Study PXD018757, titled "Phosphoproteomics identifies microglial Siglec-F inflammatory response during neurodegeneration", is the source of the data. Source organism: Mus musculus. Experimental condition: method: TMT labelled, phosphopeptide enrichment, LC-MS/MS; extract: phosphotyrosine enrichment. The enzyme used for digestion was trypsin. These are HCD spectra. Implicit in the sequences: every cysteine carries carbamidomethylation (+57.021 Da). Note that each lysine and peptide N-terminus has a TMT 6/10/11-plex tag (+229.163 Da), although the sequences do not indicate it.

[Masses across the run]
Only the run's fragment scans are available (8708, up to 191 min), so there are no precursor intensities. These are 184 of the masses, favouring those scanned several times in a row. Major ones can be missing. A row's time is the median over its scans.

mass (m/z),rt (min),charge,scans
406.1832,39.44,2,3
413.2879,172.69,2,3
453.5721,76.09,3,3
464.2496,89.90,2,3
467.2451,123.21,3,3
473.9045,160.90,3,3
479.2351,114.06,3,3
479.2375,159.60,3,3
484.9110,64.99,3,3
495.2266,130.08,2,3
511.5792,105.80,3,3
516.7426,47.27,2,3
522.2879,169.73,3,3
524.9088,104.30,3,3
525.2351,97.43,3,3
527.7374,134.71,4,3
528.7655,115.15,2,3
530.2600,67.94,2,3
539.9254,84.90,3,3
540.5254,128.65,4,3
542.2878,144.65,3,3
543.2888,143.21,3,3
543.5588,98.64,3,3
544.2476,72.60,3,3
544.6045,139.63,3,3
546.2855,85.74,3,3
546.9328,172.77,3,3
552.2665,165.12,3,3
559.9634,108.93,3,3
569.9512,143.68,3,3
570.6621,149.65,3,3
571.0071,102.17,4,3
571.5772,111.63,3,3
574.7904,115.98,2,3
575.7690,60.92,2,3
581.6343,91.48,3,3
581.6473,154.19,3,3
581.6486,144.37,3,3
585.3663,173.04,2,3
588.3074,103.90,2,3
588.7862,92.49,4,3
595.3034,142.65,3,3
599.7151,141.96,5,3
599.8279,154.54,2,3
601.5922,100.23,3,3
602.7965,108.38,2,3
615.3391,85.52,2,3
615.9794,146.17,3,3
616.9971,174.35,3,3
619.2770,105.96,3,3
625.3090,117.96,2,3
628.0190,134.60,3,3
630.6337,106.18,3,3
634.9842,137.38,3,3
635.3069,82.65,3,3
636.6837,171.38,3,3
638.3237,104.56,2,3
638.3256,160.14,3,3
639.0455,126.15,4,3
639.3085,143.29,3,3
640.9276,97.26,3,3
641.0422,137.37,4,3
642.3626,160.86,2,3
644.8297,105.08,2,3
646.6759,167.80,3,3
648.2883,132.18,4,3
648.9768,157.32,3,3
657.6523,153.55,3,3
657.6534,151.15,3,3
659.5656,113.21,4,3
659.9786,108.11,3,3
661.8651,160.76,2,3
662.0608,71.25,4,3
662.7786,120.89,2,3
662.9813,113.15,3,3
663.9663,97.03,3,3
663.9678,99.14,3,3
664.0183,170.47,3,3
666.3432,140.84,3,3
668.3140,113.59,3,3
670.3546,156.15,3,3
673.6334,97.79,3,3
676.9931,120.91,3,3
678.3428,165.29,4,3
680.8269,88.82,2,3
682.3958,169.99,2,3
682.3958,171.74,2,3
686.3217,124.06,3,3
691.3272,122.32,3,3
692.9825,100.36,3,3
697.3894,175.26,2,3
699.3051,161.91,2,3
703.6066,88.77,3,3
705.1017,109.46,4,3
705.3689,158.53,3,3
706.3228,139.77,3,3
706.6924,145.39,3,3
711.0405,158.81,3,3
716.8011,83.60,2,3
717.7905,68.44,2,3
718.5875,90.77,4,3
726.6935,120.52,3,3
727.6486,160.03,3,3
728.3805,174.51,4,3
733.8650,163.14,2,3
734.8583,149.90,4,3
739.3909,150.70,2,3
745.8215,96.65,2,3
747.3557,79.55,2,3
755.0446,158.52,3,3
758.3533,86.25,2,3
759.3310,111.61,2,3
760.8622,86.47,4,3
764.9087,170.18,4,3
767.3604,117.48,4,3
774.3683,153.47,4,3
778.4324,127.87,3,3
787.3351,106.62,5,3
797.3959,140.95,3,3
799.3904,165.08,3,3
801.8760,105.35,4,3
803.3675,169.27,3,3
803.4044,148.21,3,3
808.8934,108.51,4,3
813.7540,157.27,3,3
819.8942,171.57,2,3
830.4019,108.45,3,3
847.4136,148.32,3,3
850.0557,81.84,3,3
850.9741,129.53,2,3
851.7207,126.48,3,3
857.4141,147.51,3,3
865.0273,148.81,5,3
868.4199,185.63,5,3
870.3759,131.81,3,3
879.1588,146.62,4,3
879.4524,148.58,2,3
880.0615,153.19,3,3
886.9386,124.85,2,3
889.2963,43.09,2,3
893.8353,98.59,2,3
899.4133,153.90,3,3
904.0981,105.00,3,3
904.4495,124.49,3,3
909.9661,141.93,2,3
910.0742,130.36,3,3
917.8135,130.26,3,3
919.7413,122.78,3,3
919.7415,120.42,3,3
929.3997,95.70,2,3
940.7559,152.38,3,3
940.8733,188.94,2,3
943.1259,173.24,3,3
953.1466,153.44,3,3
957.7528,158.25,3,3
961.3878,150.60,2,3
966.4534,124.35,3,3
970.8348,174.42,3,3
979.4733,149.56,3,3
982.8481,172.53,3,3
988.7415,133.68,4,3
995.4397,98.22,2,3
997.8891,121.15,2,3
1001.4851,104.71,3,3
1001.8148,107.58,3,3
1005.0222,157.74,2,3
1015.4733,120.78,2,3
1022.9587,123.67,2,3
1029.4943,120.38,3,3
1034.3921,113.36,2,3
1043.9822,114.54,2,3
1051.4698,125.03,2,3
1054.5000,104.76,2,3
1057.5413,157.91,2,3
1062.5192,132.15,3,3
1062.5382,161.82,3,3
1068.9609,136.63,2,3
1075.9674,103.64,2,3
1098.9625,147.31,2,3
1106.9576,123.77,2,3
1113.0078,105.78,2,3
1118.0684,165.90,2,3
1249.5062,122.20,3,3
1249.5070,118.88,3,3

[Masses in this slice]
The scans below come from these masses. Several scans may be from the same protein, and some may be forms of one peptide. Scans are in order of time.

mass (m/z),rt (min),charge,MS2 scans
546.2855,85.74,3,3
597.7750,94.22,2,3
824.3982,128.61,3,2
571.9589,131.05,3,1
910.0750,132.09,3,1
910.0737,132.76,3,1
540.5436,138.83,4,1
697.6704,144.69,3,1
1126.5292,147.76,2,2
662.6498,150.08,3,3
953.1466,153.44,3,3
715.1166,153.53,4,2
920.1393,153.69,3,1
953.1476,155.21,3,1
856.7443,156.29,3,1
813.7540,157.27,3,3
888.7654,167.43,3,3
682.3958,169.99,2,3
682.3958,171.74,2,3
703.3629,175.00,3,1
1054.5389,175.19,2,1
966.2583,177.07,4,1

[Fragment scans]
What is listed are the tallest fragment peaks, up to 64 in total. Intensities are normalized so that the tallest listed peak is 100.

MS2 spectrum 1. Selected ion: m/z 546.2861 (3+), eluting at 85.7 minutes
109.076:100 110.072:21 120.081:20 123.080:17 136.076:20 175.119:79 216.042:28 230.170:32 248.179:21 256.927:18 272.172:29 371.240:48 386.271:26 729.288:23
Peaks accounted for:
- 175.119: y1
- 272.172: y2
- 371.240: y3
- 386.271: b1
- 136.076: imm. Y
- 216.042: imm. Y(ph)
- 230.170: tag ion
Peptide call: RPGPGTLY(+79.97)DVPR
Probability: 80%
Other contenders: RPGPGT(+79.97)LYDVPR, probability 10%
Protein: Breast cancer anti-estrogen resistance protein 1 (Bcar1, Q61140)

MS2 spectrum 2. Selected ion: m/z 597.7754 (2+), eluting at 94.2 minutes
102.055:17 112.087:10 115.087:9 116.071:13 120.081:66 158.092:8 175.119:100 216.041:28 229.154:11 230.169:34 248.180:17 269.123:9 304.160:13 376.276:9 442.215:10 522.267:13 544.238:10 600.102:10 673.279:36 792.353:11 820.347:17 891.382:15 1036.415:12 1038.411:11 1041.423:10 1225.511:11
Peaks accounted for:
- 175.119: y1
- 304.160: y2
- 522.267: y4
- 544.238: b2
- 673.279: b3
- 820.347: b4
- 891.382: b5
- 158.092: y1-NH3
- 792.353: a4
- 102.055: imm. E
- 112.087: imm. R-NH3
- 120.081: imm. F
- 216.041: imm. Y(ph)
- 230.169: tag ion
Peptide call: AY(+79.97)EFAER
Probability: 99%
Other contenders: none close
Protein: Clathrin heavy chain 1 (Cltc, Q68FD5)

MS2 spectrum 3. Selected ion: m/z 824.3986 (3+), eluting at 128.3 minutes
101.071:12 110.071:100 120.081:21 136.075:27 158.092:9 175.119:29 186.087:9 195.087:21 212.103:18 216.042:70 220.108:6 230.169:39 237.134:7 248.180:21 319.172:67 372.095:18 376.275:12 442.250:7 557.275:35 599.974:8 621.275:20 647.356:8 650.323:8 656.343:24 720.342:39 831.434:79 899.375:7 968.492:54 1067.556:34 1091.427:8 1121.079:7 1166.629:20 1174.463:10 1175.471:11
Peaks accounted for:
- 175.119: y1
- 319.172: y3
- 831.434: y8
- 968.492: y9
- 1067.556: y10
- 1166.629: y11
- 621.275: b3
- 720.342: b4
- 1091.427: b6
- 158.092: y1-NH3
- 442.250: b2-CH4SO
- 557.275: b3-CH4SO
- 656.343: b4-CH4SO
- 899.375: b5-CH4SO
- 1174.463: b7-H2O
- 186.087: GQ internal
- 195.087: HG internal
- 237.134: VH internal
- 372.095: Y(+79.97)Q internal
- 101.071: imm. Q
- 110.071: imm. H
- 136.075: imm. Y
- 216.042: imm. Y(ph)
- 230.169: tag ion
- 1175.471: b7-H2O 13C
Peptide call: M(+15.99)EDVY(+79.97)QTLVVHGQVLDSGR
Probability: 98%
Other contenders: none close
Protein: Breast cancer anti-estrogen resistance protein 1 (Bcar1, Q61140)

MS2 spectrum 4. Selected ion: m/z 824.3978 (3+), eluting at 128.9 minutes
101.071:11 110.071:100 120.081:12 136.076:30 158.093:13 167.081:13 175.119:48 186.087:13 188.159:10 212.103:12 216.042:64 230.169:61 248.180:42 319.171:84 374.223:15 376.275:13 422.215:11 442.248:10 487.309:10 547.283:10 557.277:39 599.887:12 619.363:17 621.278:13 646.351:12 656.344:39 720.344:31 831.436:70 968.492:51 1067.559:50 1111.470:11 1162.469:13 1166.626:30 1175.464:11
The same precursor as scan 3. The peaks in common include scan 3's b3, b4, y1, y3, y8, y9, y10 and y11.
Peaks accounted for:
- 175.119: y1
- 319.171: y3
- 547.283: y5
- 646.351: y6
- 831.436: y8
- 968.492: y9
- 1067.559: y10
- 1166.626: y11
- 621.278: b3
- 720.344: b4
- 158.093: y1-NH3
- 442.248: b2-CH4SO
- 557.277: b3-CH4SO
- 656.344: b4-CH4SO
- 186.087: GQ internal
- 422.215: VHGQ internal
- 101.071: imm. Q
- 110.071: imm. H
- 136.076: imm. Y
- 216.042: imm. Y(ph)
- 230.169: tag ion
Peptide call: M(+15.99)EDVY(+79.97)QTLVVHGQVLDSGR
Probability: 95%
Other contenders: none close
Protein: Breast cancer anti-estrogen resistance protein 1 (Bcar1, Q61140)

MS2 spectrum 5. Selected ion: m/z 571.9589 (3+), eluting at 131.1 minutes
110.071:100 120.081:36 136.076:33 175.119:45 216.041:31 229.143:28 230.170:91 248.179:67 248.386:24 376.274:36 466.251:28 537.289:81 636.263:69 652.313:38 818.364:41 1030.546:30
Peaks accounted for:
- 175.119: y1
- 466.251: y4
- 537.289: y5
- 652.313: y6
- 636.263: b2
- 818.364: b4-H2O
- 110.071: imm. H
- 136.076: imm. Y
- 216.041: imm. Y(ph)
- 230.170: tag ion
Peptide call: YY(+79.97)VTIIDAPGHR
Probability: 90%
Other contenders: none close
Protein: Elongation factor 1-alpha 1 (Eef1a1, P10126)

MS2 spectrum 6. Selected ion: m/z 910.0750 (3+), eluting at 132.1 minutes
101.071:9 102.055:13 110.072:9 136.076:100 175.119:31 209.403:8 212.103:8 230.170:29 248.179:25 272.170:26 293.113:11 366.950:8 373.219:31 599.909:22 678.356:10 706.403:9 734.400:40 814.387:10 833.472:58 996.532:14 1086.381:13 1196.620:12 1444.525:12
Peaks accounted for:
- 175.119: y1
- 272.170: y2
- 373.219: y3
- 734.400: b5
- 833.472: b6
- 996.532: b7
- 1196.620: b9
- 1086.381: y8-NH3
- 1444.525: y11-NH3
- 706.403: a5
- 293.113: YE internal
- 101.071: imm. Q
- 102.055: imm. E
- 136.076: imm. Y
- 230.170: tag ion
Peptide call: VGQGYVYEAAQTEQDEY(+79.97)DTPR
Probability: 90%
Other contenders: none close
Protein: Breast cancer anti-estrogen resistance protein 1 (Bcar1, Q61140)

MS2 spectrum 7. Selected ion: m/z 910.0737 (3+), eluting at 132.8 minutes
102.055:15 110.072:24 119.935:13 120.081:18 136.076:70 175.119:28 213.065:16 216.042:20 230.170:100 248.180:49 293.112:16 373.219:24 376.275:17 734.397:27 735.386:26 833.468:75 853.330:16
Peaks accounted for:
- 175.119: y1
- 373.219: y3
- 734.397: b5
- 833.468: b6
- 293.112: EY internal
- 102.055: imm. E
- 136.076: imm. Y
- 216.042: imm. Y(ph)
- 230.170: tag ion
Peptide call: VGQGYVY(+79.97)EAAQTEQDEYDTPR
Probability: 30%
Other contenders: VGQGYVYEAAQTEQDEY(+79.97)DTPR, probability 25%
Protein: Breast cancer anti-estrogen resistance protein 1 (Bcar1, Q61140), if the peptide is right

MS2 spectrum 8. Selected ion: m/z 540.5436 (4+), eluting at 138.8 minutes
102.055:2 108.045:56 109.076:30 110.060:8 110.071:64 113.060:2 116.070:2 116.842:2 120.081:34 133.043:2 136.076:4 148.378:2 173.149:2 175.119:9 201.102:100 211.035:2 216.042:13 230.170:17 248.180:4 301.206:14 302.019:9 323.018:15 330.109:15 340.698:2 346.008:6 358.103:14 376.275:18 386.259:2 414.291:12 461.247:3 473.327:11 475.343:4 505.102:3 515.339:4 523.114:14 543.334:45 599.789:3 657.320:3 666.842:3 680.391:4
Peaks accounted for:
- 175.119: y1
- 666.842: y8++
- 301.206: b1
- 414.291: b2
- 543.334: b3
- 680.391: b4
- 340.698: b4++
- 515.339: a3
- 102.055: imm. E
- 110.071: imm. H
- 120.081: imm. F
- 136.076: imm. Y
- 216.042: imm. Y(ph)
- 230.170: tag ion
Peptide call: ALEHFTDLY(+79.97)DIKR
Probability: 95%
Other contenders: none close
Protein: Clathrin heavy chain 1 (Cltc, Q68FD5)

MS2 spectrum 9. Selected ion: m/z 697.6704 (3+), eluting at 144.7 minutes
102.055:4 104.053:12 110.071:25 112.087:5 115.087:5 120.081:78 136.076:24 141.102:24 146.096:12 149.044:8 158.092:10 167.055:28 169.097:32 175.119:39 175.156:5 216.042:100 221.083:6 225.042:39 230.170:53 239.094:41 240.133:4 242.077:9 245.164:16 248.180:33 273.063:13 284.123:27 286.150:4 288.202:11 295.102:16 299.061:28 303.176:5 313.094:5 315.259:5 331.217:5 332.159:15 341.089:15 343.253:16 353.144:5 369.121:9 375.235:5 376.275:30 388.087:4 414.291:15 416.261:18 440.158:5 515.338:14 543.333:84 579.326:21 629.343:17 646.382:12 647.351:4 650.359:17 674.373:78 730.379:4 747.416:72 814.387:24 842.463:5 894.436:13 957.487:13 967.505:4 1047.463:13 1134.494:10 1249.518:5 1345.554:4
Peaks accounted for:
- 175.119: y1
- 303.176: y3
- 416.261: y4
- 579.326: y5
- 650.359: y6
- 747.416: y7
- 1047.463: y9
- 1134.494: y10
- 1249.518: y11
- 343.253: b1
- 414.291: b2
- 543.333: b3
- 674.373: b4
- 842.463: b6
- 957.487: b7
- 158.092: y1-NH3
- 286.150: y3-NH3
- 730.379: y7-NH3
- 315.259: a1
- 515.338: a3
- 646.382: a4
- 284.123: PAD internal
- 332.159: PAY internal
- 388.087: SGY(+79.97) internal
- 102.055: imm. E
- 104.053: imm. M
- 112.087: imm. R-NH3
- 136.076: imm. Y
- 216.042: imm. Y(ph)
- 230.170: tag ion
Peptide call: LAEMPADSGY(+79.97)PAYLGAR
Probability: 98%
Other contenders: none close
Protein: V-type proton ATPase catalytic subunit A (Atp6v1a, P50516)

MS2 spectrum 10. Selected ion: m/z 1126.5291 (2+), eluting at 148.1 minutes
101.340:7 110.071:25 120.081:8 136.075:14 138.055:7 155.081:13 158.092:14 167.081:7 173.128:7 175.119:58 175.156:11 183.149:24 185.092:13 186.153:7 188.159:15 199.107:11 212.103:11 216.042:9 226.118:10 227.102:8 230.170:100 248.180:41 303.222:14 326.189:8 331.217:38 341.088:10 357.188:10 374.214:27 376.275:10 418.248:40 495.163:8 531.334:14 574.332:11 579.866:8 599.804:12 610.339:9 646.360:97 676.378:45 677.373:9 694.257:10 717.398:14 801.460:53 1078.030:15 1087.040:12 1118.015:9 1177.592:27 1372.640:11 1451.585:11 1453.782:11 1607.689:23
Peaks accounted for:
- 175.119: y1
- 374.214: y3
- 574.332: y5
- 801.460: y7
- 1177.592: y10
- 331.217: b1
- 418.248: b2
- 531.334: b3
- 646.360: b4
- 717.398: b5
- 1451.585: b10
- 158.092: y1-NH3
- 357.188: y3-NH3
- 303.222: a1
- 1118.015: precursor-NH3++
- 120.081: imm. F
- 136.075: imm. Y
- 216.042: imm. Y(ph)
- 230.170: tag ion
Peptide call: TSIDAY(+79.97)DNFDNISLAQR
Probability: 99%
Other contenders: none close
Protein: Clathrin heavy chain 1 (Cltc, Q68FD5)

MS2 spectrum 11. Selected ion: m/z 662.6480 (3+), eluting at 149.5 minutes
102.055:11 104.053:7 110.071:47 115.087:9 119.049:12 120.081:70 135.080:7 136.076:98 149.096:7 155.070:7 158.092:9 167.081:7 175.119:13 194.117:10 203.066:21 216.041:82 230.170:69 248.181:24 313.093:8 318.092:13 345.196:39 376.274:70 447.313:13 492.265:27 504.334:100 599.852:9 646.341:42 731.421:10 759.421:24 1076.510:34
Peaks accounted for:
- 376.274: y1
- 447.313: y2
- 504.334: y3
- 345.196: b1
- 492.265: b2
- 646.341: b4
- 759.421: b5
- 1076.510: b8
- 203.066: SD internal
- 318.092: SDD internal
- 120.081: imm. F
- 136.076: imm. Y
- 216.041: imm. Y(ph)
- 230.170: tag ion
Peptide call: DFPGLSDDYY(+79.97)GAK
Probability: 55%
Other contenders: DFPGLSDDY(+79.97)YGAK, probability 40%
Protein: Disks large homolog 3 (Dlg3, P70175)

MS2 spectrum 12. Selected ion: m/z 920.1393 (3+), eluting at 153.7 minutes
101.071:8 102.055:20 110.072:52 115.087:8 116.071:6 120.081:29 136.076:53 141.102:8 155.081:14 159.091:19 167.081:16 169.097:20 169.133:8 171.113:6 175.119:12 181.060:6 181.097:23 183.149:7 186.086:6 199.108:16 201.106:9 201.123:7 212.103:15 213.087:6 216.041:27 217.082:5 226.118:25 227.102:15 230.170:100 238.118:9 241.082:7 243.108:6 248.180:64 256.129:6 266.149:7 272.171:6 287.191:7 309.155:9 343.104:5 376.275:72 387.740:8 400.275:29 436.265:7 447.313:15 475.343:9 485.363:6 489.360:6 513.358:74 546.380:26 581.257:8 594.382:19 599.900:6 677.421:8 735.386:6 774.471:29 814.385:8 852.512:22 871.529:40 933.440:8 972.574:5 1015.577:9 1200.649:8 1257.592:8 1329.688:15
Peaks accounted for:
- 376.275: y1
- 475.343: y2
- 546.380: y3
- 677.421: y4
- 774.471: y5
- 387.740: y5++
- 871.529: y6
- 436.265: y6++
- 972.574: y7
- 287.191: b1
- 400.275: b2
- 513.358: b3
- 852.512: b6
- 1015.577: b7
- 1200.649: b9
- 1329.688: b10
- 485.363: a3
- 101.071: imm. Q
- 102.055: imm. E
- 136.076: imm. Y
- 216.041: imm. Y(ph)
- 230.170: tag ion
Peptide call: GLLPNQYGQEVY(+79.97)DTPPMAVK
Probability: 95%
Other contenders: none close
Protein: Breast cancer anti-estrogen resistance protein 1 (Bcar1, Q61140)

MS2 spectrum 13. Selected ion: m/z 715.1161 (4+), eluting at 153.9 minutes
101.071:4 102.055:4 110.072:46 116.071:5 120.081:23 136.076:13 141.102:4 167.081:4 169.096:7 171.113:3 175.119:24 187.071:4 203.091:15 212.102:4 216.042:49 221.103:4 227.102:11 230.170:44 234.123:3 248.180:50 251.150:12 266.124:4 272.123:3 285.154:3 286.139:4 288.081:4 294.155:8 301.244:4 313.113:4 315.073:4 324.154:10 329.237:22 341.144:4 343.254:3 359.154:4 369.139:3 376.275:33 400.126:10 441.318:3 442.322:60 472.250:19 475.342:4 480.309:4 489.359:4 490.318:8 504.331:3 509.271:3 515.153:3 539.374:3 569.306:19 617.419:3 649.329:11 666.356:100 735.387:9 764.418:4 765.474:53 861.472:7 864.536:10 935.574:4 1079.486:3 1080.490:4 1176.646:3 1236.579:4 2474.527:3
Peaks accounted for:
- 175.119: y1
- 472.250: y4
- 569.306: y5
- 285.154: y5++
- 666.356: y6
- 1079.486: y9
- 329.237: b1
- 442.322: b2
- 539.374: b3
- 765.474: b5
- 864.536: b6
- 935.574: b7
- 649.329: y6-NH3
- 1176.646: b10-H2O
- 301.244: a1
- 141.102: PA-CO internal
- 169.096: PA internal
- 171.113: VA internal
- 187.071: AD internal
- 227.102: PE internal
- 272.123: DGV internal
- 286.139: VAD internal
- 288.081: DDG internal
- 315.073: Y(+79.97)A internal
- 324.154: PPE internal
- 359.154: DGSV internal
- 400.126: GVY(+79.97) internal
- 515.153: DGVY(+79.97) internal
- 102.055: imm. E
- 136.076: imm. Y
- 216.042: imm. Y(ph)
- 230.170: tag ion
- 1080.490: y9 13C
Peptide call: VLPPEVADGSVVDDGVY(+79.97)AVPPPAER
Probability: 90%
Other contenders: none close
Protein: Breast cancer anti-estrogen resistance protein 1 (Bcar1, Q61140)

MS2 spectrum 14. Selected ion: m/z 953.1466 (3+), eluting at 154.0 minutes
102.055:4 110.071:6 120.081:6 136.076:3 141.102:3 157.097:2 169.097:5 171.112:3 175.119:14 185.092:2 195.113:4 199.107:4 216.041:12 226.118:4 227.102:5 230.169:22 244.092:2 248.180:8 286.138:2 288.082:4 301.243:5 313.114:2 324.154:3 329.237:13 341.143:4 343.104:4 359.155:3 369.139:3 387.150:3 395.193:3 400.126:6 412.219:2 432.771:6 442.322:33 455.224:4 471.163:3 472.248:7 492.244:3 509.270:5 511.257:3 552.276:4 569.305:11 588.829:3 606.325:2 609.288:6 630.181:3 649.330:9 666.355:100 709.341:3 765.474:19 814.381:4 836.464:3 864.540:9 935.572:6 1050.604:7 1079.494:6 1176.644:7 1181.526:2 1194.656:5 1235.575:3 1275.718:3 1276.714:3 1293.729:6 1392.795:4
Same neutral mass as scan 13, in a different charge state and at about the same time. The peaks in common include scan 13's b5, b6, b7, y1, y4, y5, y6 and y9.
Peaks accounted for:
- 175.119: y1
- 472.248: y4
- 569.305: y5
- 666.355: y6
- 836.464: y8
- 1079.494: y9
- 1235.575: y11
- 329.237: b1
- 442.322: b2
- 765.474: b5
- 864.540: b6
- 935.572: b7
- 1050.604: b8
- 1194.656: b10
- 1293.729: b11
- 1392.795: b12
- 455.224: y4-NH3
- 552.276: y5-NH3
- 649.330: y6-NH3
- 609.288: y11-H2O++
- 1176.644: b10-H2O
- 1275.718: b11-H2O
- 301.243: a1
- 141.102: PA-CO internal
- 157.097: GV internal
- 169.097: PA internal
- 171.112: VA internal
- 195.113: PP internal
- 199.107: PE-CO internal
- 227.102: PE internal
- 244.092: ADG internal
- 286.138: VAD internal
- 288.082: DDG internal
- 324.154: PPE internal
- 343.104: VY(+79.97) internal
- 359.155: DGSV internal
- 387.150: VDDG internal
- 395.193: PPAE internal
- 400.126: GVY(+79.97) internal
- 471.163: GVY(+79.97)A internal
- 492.244: PPPAE internal
- 102.055: imm. E
- 136.076: imm. Y
- 216.041: imm. Y(ph)
- 230.169: tag ion
- 1276.714: b11-H2O 13C
Peptide call: VLPPEVADGSVVDDGVY(+79.97)AVPPPAER
Probability: 99%
Other contenders: none close
Protein: Breast cancer anti-estrogen resistance protein 1 (Bcar1, Q61140)

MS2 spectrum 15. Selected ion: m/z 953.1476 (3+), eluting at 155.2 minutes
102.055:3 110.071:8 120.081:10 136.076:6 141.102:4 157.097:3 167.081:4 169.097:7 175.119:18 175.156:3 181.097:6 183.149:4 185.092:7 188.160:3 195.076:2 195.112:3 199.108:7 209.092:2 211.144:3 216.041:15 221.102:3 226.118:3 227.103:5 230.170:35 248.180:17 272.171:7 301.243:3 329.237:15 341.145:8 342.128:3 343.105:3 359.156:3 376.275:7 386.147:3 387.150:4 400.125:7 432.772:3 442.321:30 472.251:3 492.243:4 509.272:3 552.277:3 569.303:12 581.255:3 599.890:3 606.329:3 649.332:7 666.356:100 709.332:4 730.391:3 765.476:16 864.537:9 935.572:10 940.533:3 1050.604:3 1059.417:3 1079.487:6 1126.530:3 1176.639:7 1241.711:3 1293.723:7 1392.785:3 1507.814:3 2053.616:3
Same precursor as scan 14. Shared peaks include scan 14's b8, b11, b12, y1, y4, y5, y6 and y9.
Peaks accounted for:
- 175.119: y1
- 472.251: y4
- 569.303: y5
- 666.356: y6
- 1079.487: y9
- 329.237: b1
- 442.321: b2
- 765.476: b5
- 864.537: b6
- 935.572: b7
- 1050.604: b8
- 1293.723: b11
- 1392.785: b12
- 1507.814: b13
- 552.277: y5-NH3
- 649.332: y6-NH3
- 1176.639: b10-H2O
- 301.243: a1
- 141.102: PA-CO internal
- 157.097: GV internal
- 169.097: PA internal
- 183.149: LP-CO internal
- 195.112: PP internal
- 199.108: PE-CO internal
- 209.092: PE-H2O internal
- 211.144: LP internal
- 227.103: PE internal
- 343.105: VY(+79.97) internal
- 359.156: DGSV internal
- 387.150: VDDG internal
- 400.125: GVY(+79.97) internal
- 492.243: PPPAE internal
- 102.055: imm. E
- 136.076: imm. Y
- 216.041: imm. Y(ph)
- 230.170: tag ion
Peptide call: VLPPEVADGSVVDDGVY(+79.97)AVPPPAER
Probability: 99%
Other contenders: none close
Protein: Breast cancer anti-estrogen resistance protein 1 (Bcar1, Q61140)

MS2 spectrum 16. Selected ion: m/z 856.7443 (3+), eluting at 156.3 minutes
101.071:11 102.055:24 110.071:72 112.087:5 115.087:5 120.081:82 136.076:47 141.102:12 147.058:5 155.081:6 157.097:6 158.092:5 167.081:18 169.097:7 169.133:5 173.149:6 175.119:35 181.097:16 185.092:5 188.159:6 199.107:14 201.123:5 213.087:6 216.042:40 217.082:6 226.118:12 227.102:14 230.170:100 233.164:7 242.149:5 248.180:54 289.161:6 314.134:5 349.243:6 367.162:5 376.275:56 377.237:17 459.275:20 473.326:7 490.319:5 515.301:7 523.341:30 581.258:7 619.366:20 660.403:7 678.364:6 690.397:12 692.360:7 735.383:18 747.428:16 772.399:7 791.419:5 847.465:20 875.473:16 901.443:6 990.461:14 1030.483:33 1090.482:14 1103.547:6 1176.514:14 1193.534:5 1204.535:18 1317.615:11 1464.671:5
Peaks accounted for:
- 175.119: y1
- 847.465: y8
- 1090.482: y9
- 1317.615: y11
- 377.237: b1
- 490.319: b2
- 619.366: b3
- 690.397: b4
- 747.428: b5
- 875.473: b6
- 158.092: y1-NH3
- 349.243: a1
- 101.071: imm. Q
- 102.055: imm. E
- 112.087: imm. R-NH3
- 120.081: imm. F
- 136.076: imm. Y
- 216.042: imm. Y(ph)
- 230.170: tag ion
Peptide call: FIEAGQFNDNLY(+79.97)GTSIQSVR
Probability: 90%
Other contenders: none close
Protein: Disks large homolog 3 (Dlg3, P70175)

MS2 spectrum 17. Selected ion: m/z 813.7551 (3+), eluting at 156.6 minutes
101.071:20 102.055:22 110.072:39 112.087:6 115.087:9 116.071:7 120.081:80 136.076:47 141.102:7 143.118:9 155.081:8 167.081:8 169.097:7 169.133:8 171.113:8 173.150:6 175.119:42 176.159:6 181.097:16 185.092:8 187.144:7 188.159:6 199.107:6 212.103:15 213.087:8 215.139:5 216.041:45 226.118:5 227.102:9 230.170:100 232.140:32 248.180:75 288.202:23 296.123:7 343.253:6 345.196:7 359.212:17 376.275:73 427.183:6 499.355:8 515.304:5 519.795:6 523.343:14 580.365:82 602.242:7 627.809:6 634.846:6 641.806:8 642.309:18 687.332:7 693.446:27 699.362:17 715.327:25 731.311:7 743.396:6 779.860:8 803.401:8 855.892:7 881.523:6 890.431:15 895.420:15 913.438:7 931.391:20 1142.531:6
Peaks accounted for:
- 376.275: y1
- 523.343: y2
- 580.365: y3
- 693.446: y4
- 881.523: y6
- 343.253: b1
- 499.355: b2
- 641.806: b8++
- 715.327: b9++
- 779.860: b10++
- 634.846: y9-NH3++
- 699.362: y10-NH3++
- 101.071: imm. Q
- 102.055: imm. E
- 112.087: imm. R-NH3
- 120.081: imm. F
- 136.076: imm. Y
- 216.041: imm. Y(ph)
- 230.170: tag ion
Peptide call: IRPGEY(+79.97)EQFESTIGFK
Probability: 99%
Other contenders: none close
Protein: Band 4.1-like protein 1 (Epb41l1, Q9Z2H5)

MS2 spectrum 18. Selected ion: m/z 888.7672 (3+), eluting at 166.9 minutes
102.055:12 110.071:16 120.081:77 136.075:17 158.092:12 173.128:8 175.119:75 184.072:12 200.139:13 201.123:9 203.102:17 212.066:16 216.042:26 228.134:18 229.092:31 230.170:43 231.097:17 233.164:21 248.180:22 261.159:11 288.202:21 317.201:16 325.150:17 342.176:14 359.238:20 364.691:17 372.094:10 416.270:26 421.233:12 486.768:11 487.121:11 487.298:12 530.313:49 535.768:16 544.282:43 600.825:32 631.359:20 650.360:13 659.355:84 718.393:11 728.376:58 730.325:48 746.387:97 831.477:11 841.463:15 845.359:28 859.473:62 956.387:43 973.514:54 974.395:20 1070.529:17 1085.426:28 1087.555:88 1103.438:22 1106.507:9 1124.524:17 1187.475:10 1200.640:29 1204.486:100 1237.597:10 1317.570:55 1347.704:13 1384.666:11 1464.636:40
Peaks accounted for:
- 175.119: y1
- 288.202: y2
- 359.238: y3
- 487.298: y4
- 730.325: y5
- 845.359: y6
- 974.395: y7
- 1103.438: y8
- 1204.486: y9
- 1317.570: y10
- 1464.636: y11
- 317.201: b1
- 416.270: b2
- 530.313: b3
- 659.355: b4
- 746.387: b5
- 859.473: b6
- 973.514: b7
- 1087.555: b8
- 1200.640: b9
- 1347.704: b10
- 158.092: y1-NH3
- 956.387: y7-H2O
- 1085.426: y8-H2O
- 728.376: b5-H2O
- 841.463: b6-H2O
- 1070.529: b8-NH3
- 631.359: a4
- 718.393: a5
- 831.477: a6
- 173.128: SL-CO internal
- 200.139: LN-CO internal
- 201.123: SL internal
- 203.102: TE-CO internal
- 228.134: LN internal
- 229.092: NN internal
- 231.097: TE internal
- 233.164: LF-CO internal
- 261.159: LF internal
- 342.176: LNN internal
- 372.094: Y(+79.97)Q internal
- 487.121: DY(+79.97)Q internal
- 102.055: imm. E
- 120.081: imm. F
- 136.075: imm. Y
- 216.042: imm. Y(ph)
- 230.170: tag ion
Peptide call: SVNESLNNLFITEEDY(+79.97)QALR
Probability: 99%
Other contenders: none close
Protein: Clathrin heavy chain 1 (Cltc, Q68FD5)

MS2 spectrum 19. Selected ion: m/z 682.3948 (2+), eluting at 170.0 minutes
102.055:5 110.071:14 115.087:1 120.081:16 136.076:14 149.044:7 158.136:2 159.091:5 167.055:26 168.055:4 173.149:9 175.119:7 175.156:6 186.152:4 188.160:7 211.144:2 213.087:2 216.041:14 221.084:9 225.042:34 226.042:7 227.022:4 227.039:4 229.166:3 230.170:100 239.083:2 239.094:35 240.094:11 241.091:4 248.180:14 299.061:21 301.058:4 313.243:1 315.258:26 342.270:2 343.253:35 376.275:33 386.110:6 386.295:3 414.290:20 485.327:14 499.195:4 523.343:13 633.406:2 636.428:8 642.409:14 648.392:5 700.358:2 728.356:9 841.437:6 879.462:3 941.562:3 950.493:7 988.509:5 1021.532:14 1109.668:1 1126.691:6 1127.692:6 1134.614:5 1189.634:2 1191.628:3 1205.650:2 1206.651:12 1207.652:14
Peaks accounted for:
- 376.275: y1
- 523.343: y2
- 636.428: y3
- 879.462: y4
- 950.493: y5
- 1021.532: y6
- 343.253: b1
- 414.290: b2
- 485.327: b3
- 728.356: b4
- 841.437: b5
- 988.509: b6
- 315.258: a1
- 386.295: a2
- 700.358: a4
- 633.406: precursor-H3PO4++
- 386.110: AAY(+79.97) internal
- 499.195: AAY(+79.97)L internal
- 120.081: imm. F
- 136.076: imm. Y
- 216.041: imm. Y(ph)
- 230.170: tag ion
Peptide call: IAAY(+79.97)LFK
Probability: 99%
Other contenders: none close
Protein: Clathrin heavy chain 1 (Cltc, Q68FD5)

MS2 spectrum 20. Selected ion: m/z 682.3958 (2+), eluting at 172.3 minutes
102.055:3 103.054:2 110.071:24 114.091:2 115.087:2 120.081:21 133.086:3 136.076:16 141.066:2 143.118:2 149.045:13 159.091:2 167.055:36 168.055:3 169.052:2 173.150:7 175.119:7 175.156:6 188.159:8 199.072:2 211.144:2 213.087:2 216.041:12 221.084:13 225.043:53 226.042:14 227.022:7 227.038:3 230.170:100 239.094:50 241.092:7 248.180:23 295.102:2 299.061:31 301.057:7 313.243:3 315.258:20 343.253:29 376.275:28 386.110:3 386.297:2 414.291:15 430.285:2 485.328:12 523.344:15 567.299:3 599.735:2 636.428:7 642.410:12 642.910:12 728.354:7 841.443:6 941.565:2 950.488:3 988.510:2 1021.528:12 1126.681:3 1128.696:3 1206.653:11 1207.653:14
The same precursor as scan 19, but 2 min later. Recurring here: that scan's b4, b5, b6, y1, y2, y3, y5 and y6.
Peaks accounted for:
- 376.275: y1
- 523.344: y2
- 636.428: y3
- 950.488: y5
- 1021.528: y6
- 343.253: b1
- 414.291: b2
- 485.328: b3
- 728.354: b4
- 841.443: b5
- 988.510: b6
- 315.258: a1
- 386.297: a2
- 386.110: AAY(+79.97) internal
- 120.081: imm. F
- 136.076: imm. Y
- 216.041: imm. Y(ph)
- 230.170: tag ion
Peptide call: IAAY(+79.97)LFK
Probability: 99%
Other contenders: none close
Protein: Clathrin heavy chain 1 (Cltc, Q68FD5)

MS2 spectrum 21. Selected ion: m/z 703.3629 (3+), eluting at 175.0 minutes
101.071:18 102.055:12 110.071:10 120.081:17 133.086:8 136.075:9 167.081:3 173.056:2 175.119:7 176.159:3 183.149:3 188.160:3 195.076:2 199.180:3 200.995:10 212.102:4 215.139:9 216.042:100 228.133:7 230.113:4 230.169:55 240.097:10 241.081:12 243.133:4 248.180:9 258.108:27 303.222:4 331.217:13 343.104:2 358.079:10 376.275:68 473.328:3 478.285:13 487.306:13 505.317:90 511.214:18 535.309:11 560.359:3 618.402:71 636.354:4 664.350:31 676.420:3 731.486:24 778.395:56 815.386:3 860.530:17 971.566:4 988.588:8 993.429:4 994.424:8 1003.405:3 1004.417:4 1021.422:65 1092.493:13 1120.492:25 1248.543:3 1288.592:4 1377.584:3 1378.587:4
Peaks accounted for:
- 376.275: y1
- 505.317: y2
- 618.402: y3
- 731.486: y4
- 860.530: y5
- 988.588: y6
- 331.217: b1
- 478.285: b2
- 535.309: b3
- 664.350: b4
- 778.395: b5
- 1021.422: b6
- 1120.492: b7
- 1248.543: b8
- 1377.584: b9
- 487.306: y2-H2O
- 971.566: y6-NH3
- 1003.405: b6-H2O
- 303.222: a1
- 636.354: a4
- 993.429: a6
- 1092.493: a7
- 215.139: EL-CO internal
- 228.133: VQ internal
- 230.113: QE-CO internal
- 240.097: QE-H2O internal
- 243.133: EL internal
- 258.108: QE internal
- 343.104: Y(+79.97)V internal
- 358.079: NY(+79.97) internal
- 101.071: imm. Q
- 102.055: imm. E
- 120.081: imm. F
- 136.075: imm. Y
- 216.042: imm. Y(ph)
- 230.169: tag ion
- 1004.417: b6-H2O 13C
- 1378.587: b9 13C
Peptide call: TFGENY(+79.97)VQELLEK
Probability: 99%
Other contenders: none close
Protein: Pyridoxal phosphate homeostasis protein (Plpbp, Q9Z2Y8)

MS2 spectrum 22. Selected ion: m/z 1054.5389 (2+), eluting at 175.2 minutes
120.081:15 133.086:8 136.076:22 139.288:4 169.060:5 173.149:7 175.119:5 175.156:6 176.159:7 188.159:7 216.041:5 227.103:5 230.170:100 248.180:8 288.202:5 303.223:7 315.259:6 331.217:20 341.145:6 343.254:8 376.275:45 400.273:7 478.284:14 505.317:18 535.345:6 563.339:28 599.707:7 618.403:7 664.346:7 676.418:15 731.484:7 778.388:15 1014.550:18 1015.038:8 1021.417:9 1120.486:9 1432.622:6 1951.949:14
Same neutral mass as scan 21, in a different charge state and at about the same time. Recurring here: scan 21's b4, b5, b6, b7, y1, y2, y3 and y4.
Peaks accounted for:
- 376.275: y1
- 505.317: y2
- 618.403: y3
- 731.484: y4
- 331.217: b1
- 478.284: b2
- 664.346: b4
- 778.388: b5
- 1021.417: b6
- 1120.486: b7
- 303.223: a1
- 120.081: imm. F
- 136.076: imm. Y
- 216.041: imm. Y(ph)
- 230.170: tag ion
Peptide call: TFGENY(+79.97)VQELLEK
Probability: 99%
Other contenders: none close
Protein: Pyridoxal phosphate homeostasis protein (Plpbp, Q9Z2Y8)

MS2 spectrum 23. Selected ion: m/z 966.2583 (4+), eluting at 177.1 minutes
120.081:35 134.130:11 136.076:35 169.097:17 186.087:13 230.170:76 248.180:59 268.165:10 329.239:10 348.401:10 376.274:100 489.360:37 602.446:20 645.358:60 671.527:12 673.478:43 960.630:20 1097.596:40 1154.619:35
Peaks accounted for:
- 376.274: y1
- 489.360: y2
- 602.446: y3
- 673.478: y4
- 960.630: y7
- 645.358: b5
- 1097.596: b10
- 1154.619: b11
- 169.097: AP internal
- 186.087: GQ internal
- 268.165: PGL internal
- 136.076: imm. Y
- 230.170: tag ion
Peptide call: LGGGMPGLGQGPPTDAPAVDTAEQVY(+79.97)ISSLALLK
Probability: 55%
Other contenders: none close
Protein: 26S proteasome non-ATPase regulatory subunit 14 (Psmd14, O35593), if the peptide is right

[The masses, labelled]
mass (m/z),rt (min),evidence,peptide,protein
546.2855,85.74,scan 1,RPGPGTLY(+79.97)DVPR (site uncertain),Bcar1
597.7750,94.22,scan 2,AY(+79.97)EFAER,Cltc
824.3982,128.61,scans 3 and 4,M(+15.99)EDVY(+79.97)QTLVVHGQVLDSGR,Bcar1
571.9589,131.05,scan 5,YY(+79.97)VTIIDAPGHR,Eef1a1
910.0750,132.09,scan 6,VGQGYVYEAAQTEQDEY(+79.97)DTPR,Bcar1
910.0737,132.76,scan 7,VGQGYVY(+79.97)EAAQTEQDEYDTPR (only a guess),"Bcar1, if the peptide is right"
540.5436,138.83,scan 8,ALEHFTDLY(+79.97)DIKR,Cltc
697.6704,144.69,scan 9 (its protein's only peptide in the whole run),LAEMPADSGY(+79.97)PAYLGAR,Atp6v1a (rests on one peptide)
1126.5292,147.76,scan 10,TSIDAY(+79.97)DNFDNISLAQR,Cltc
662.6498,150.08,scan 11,DFPGLSDDYY(+79.97)GAK (site uncertain),Dlg3
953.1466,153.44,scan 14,VLPPEVADGSVVDDGVY(+79.97)AVPPPAER,Bcar1
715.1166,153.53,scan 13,VLPPEVADGSVVDDGVY(+79.97)AVPPPAER,Bcar1
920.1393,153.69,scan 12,GLLPNQYGQEVY(+79.97)DTPPMAVK,Bcar1
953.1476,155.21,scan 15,VLPPEVADGSVVDDGVY(+79.97)AVPPPAER,Bcar1
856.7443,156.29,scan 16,FIEAGQFNDNLY(+79.97)GTSIQSVR,Dlg3
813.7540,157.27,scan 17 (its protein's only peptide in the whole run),IRPGEY(+79.97)EQFESTIGFK,Epb41l1 (rests on one peptide)
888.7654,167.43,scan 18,SVNESLNNLFITEEDY(+79.97)QALR,Cltc
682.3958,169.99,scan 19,IAAY(+79.97)LFK,Cltc
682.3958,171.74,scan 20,IAAY(+79.97)LFK,Cltc
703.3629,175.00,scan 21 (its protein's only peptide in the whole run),TFGENY(+79.97)VQELLEK,Plpbp (rests on one peptide)
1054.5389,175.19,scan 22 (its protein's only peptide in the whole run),TFGENY(+79.97)VQELLEK,Plpbp (rests on one peptide)
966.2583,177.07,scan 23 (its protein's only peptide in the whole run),LGGGMPGLGQGPPTDAPAVDTAEQVY(+79.97)ISSLALLK (uncertain),"Psmd14, if the peptide is right (rests on one peptide)"

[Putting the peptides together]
- Scans 1, 3, 4, 6, 12, 13, 14 and 15: 5 peptides of Breast cancer anti-estrogen resistance protein 1 (Bcar1, Q61140). These scans cover residues 222-242, 260-279, 384-395, 398-422 and 552-570 of its 874 residues. Scan 7 may belong here too.
- Scans 2, 8, 10, 18, 19 and 20: 5 peptides of Clathrin heavy chain 1 (Cltc, Q68FD5). These scans cover residues 626-638, 1095-1101, 1462-1498 and 1510-1516 of its 1675 residues.
- Scans 11 and 16: 2 peptides of Disks large homolog 3 (Dlg3, P70175). These scans cover residues 610-622 and 723-742 of its 849 residues.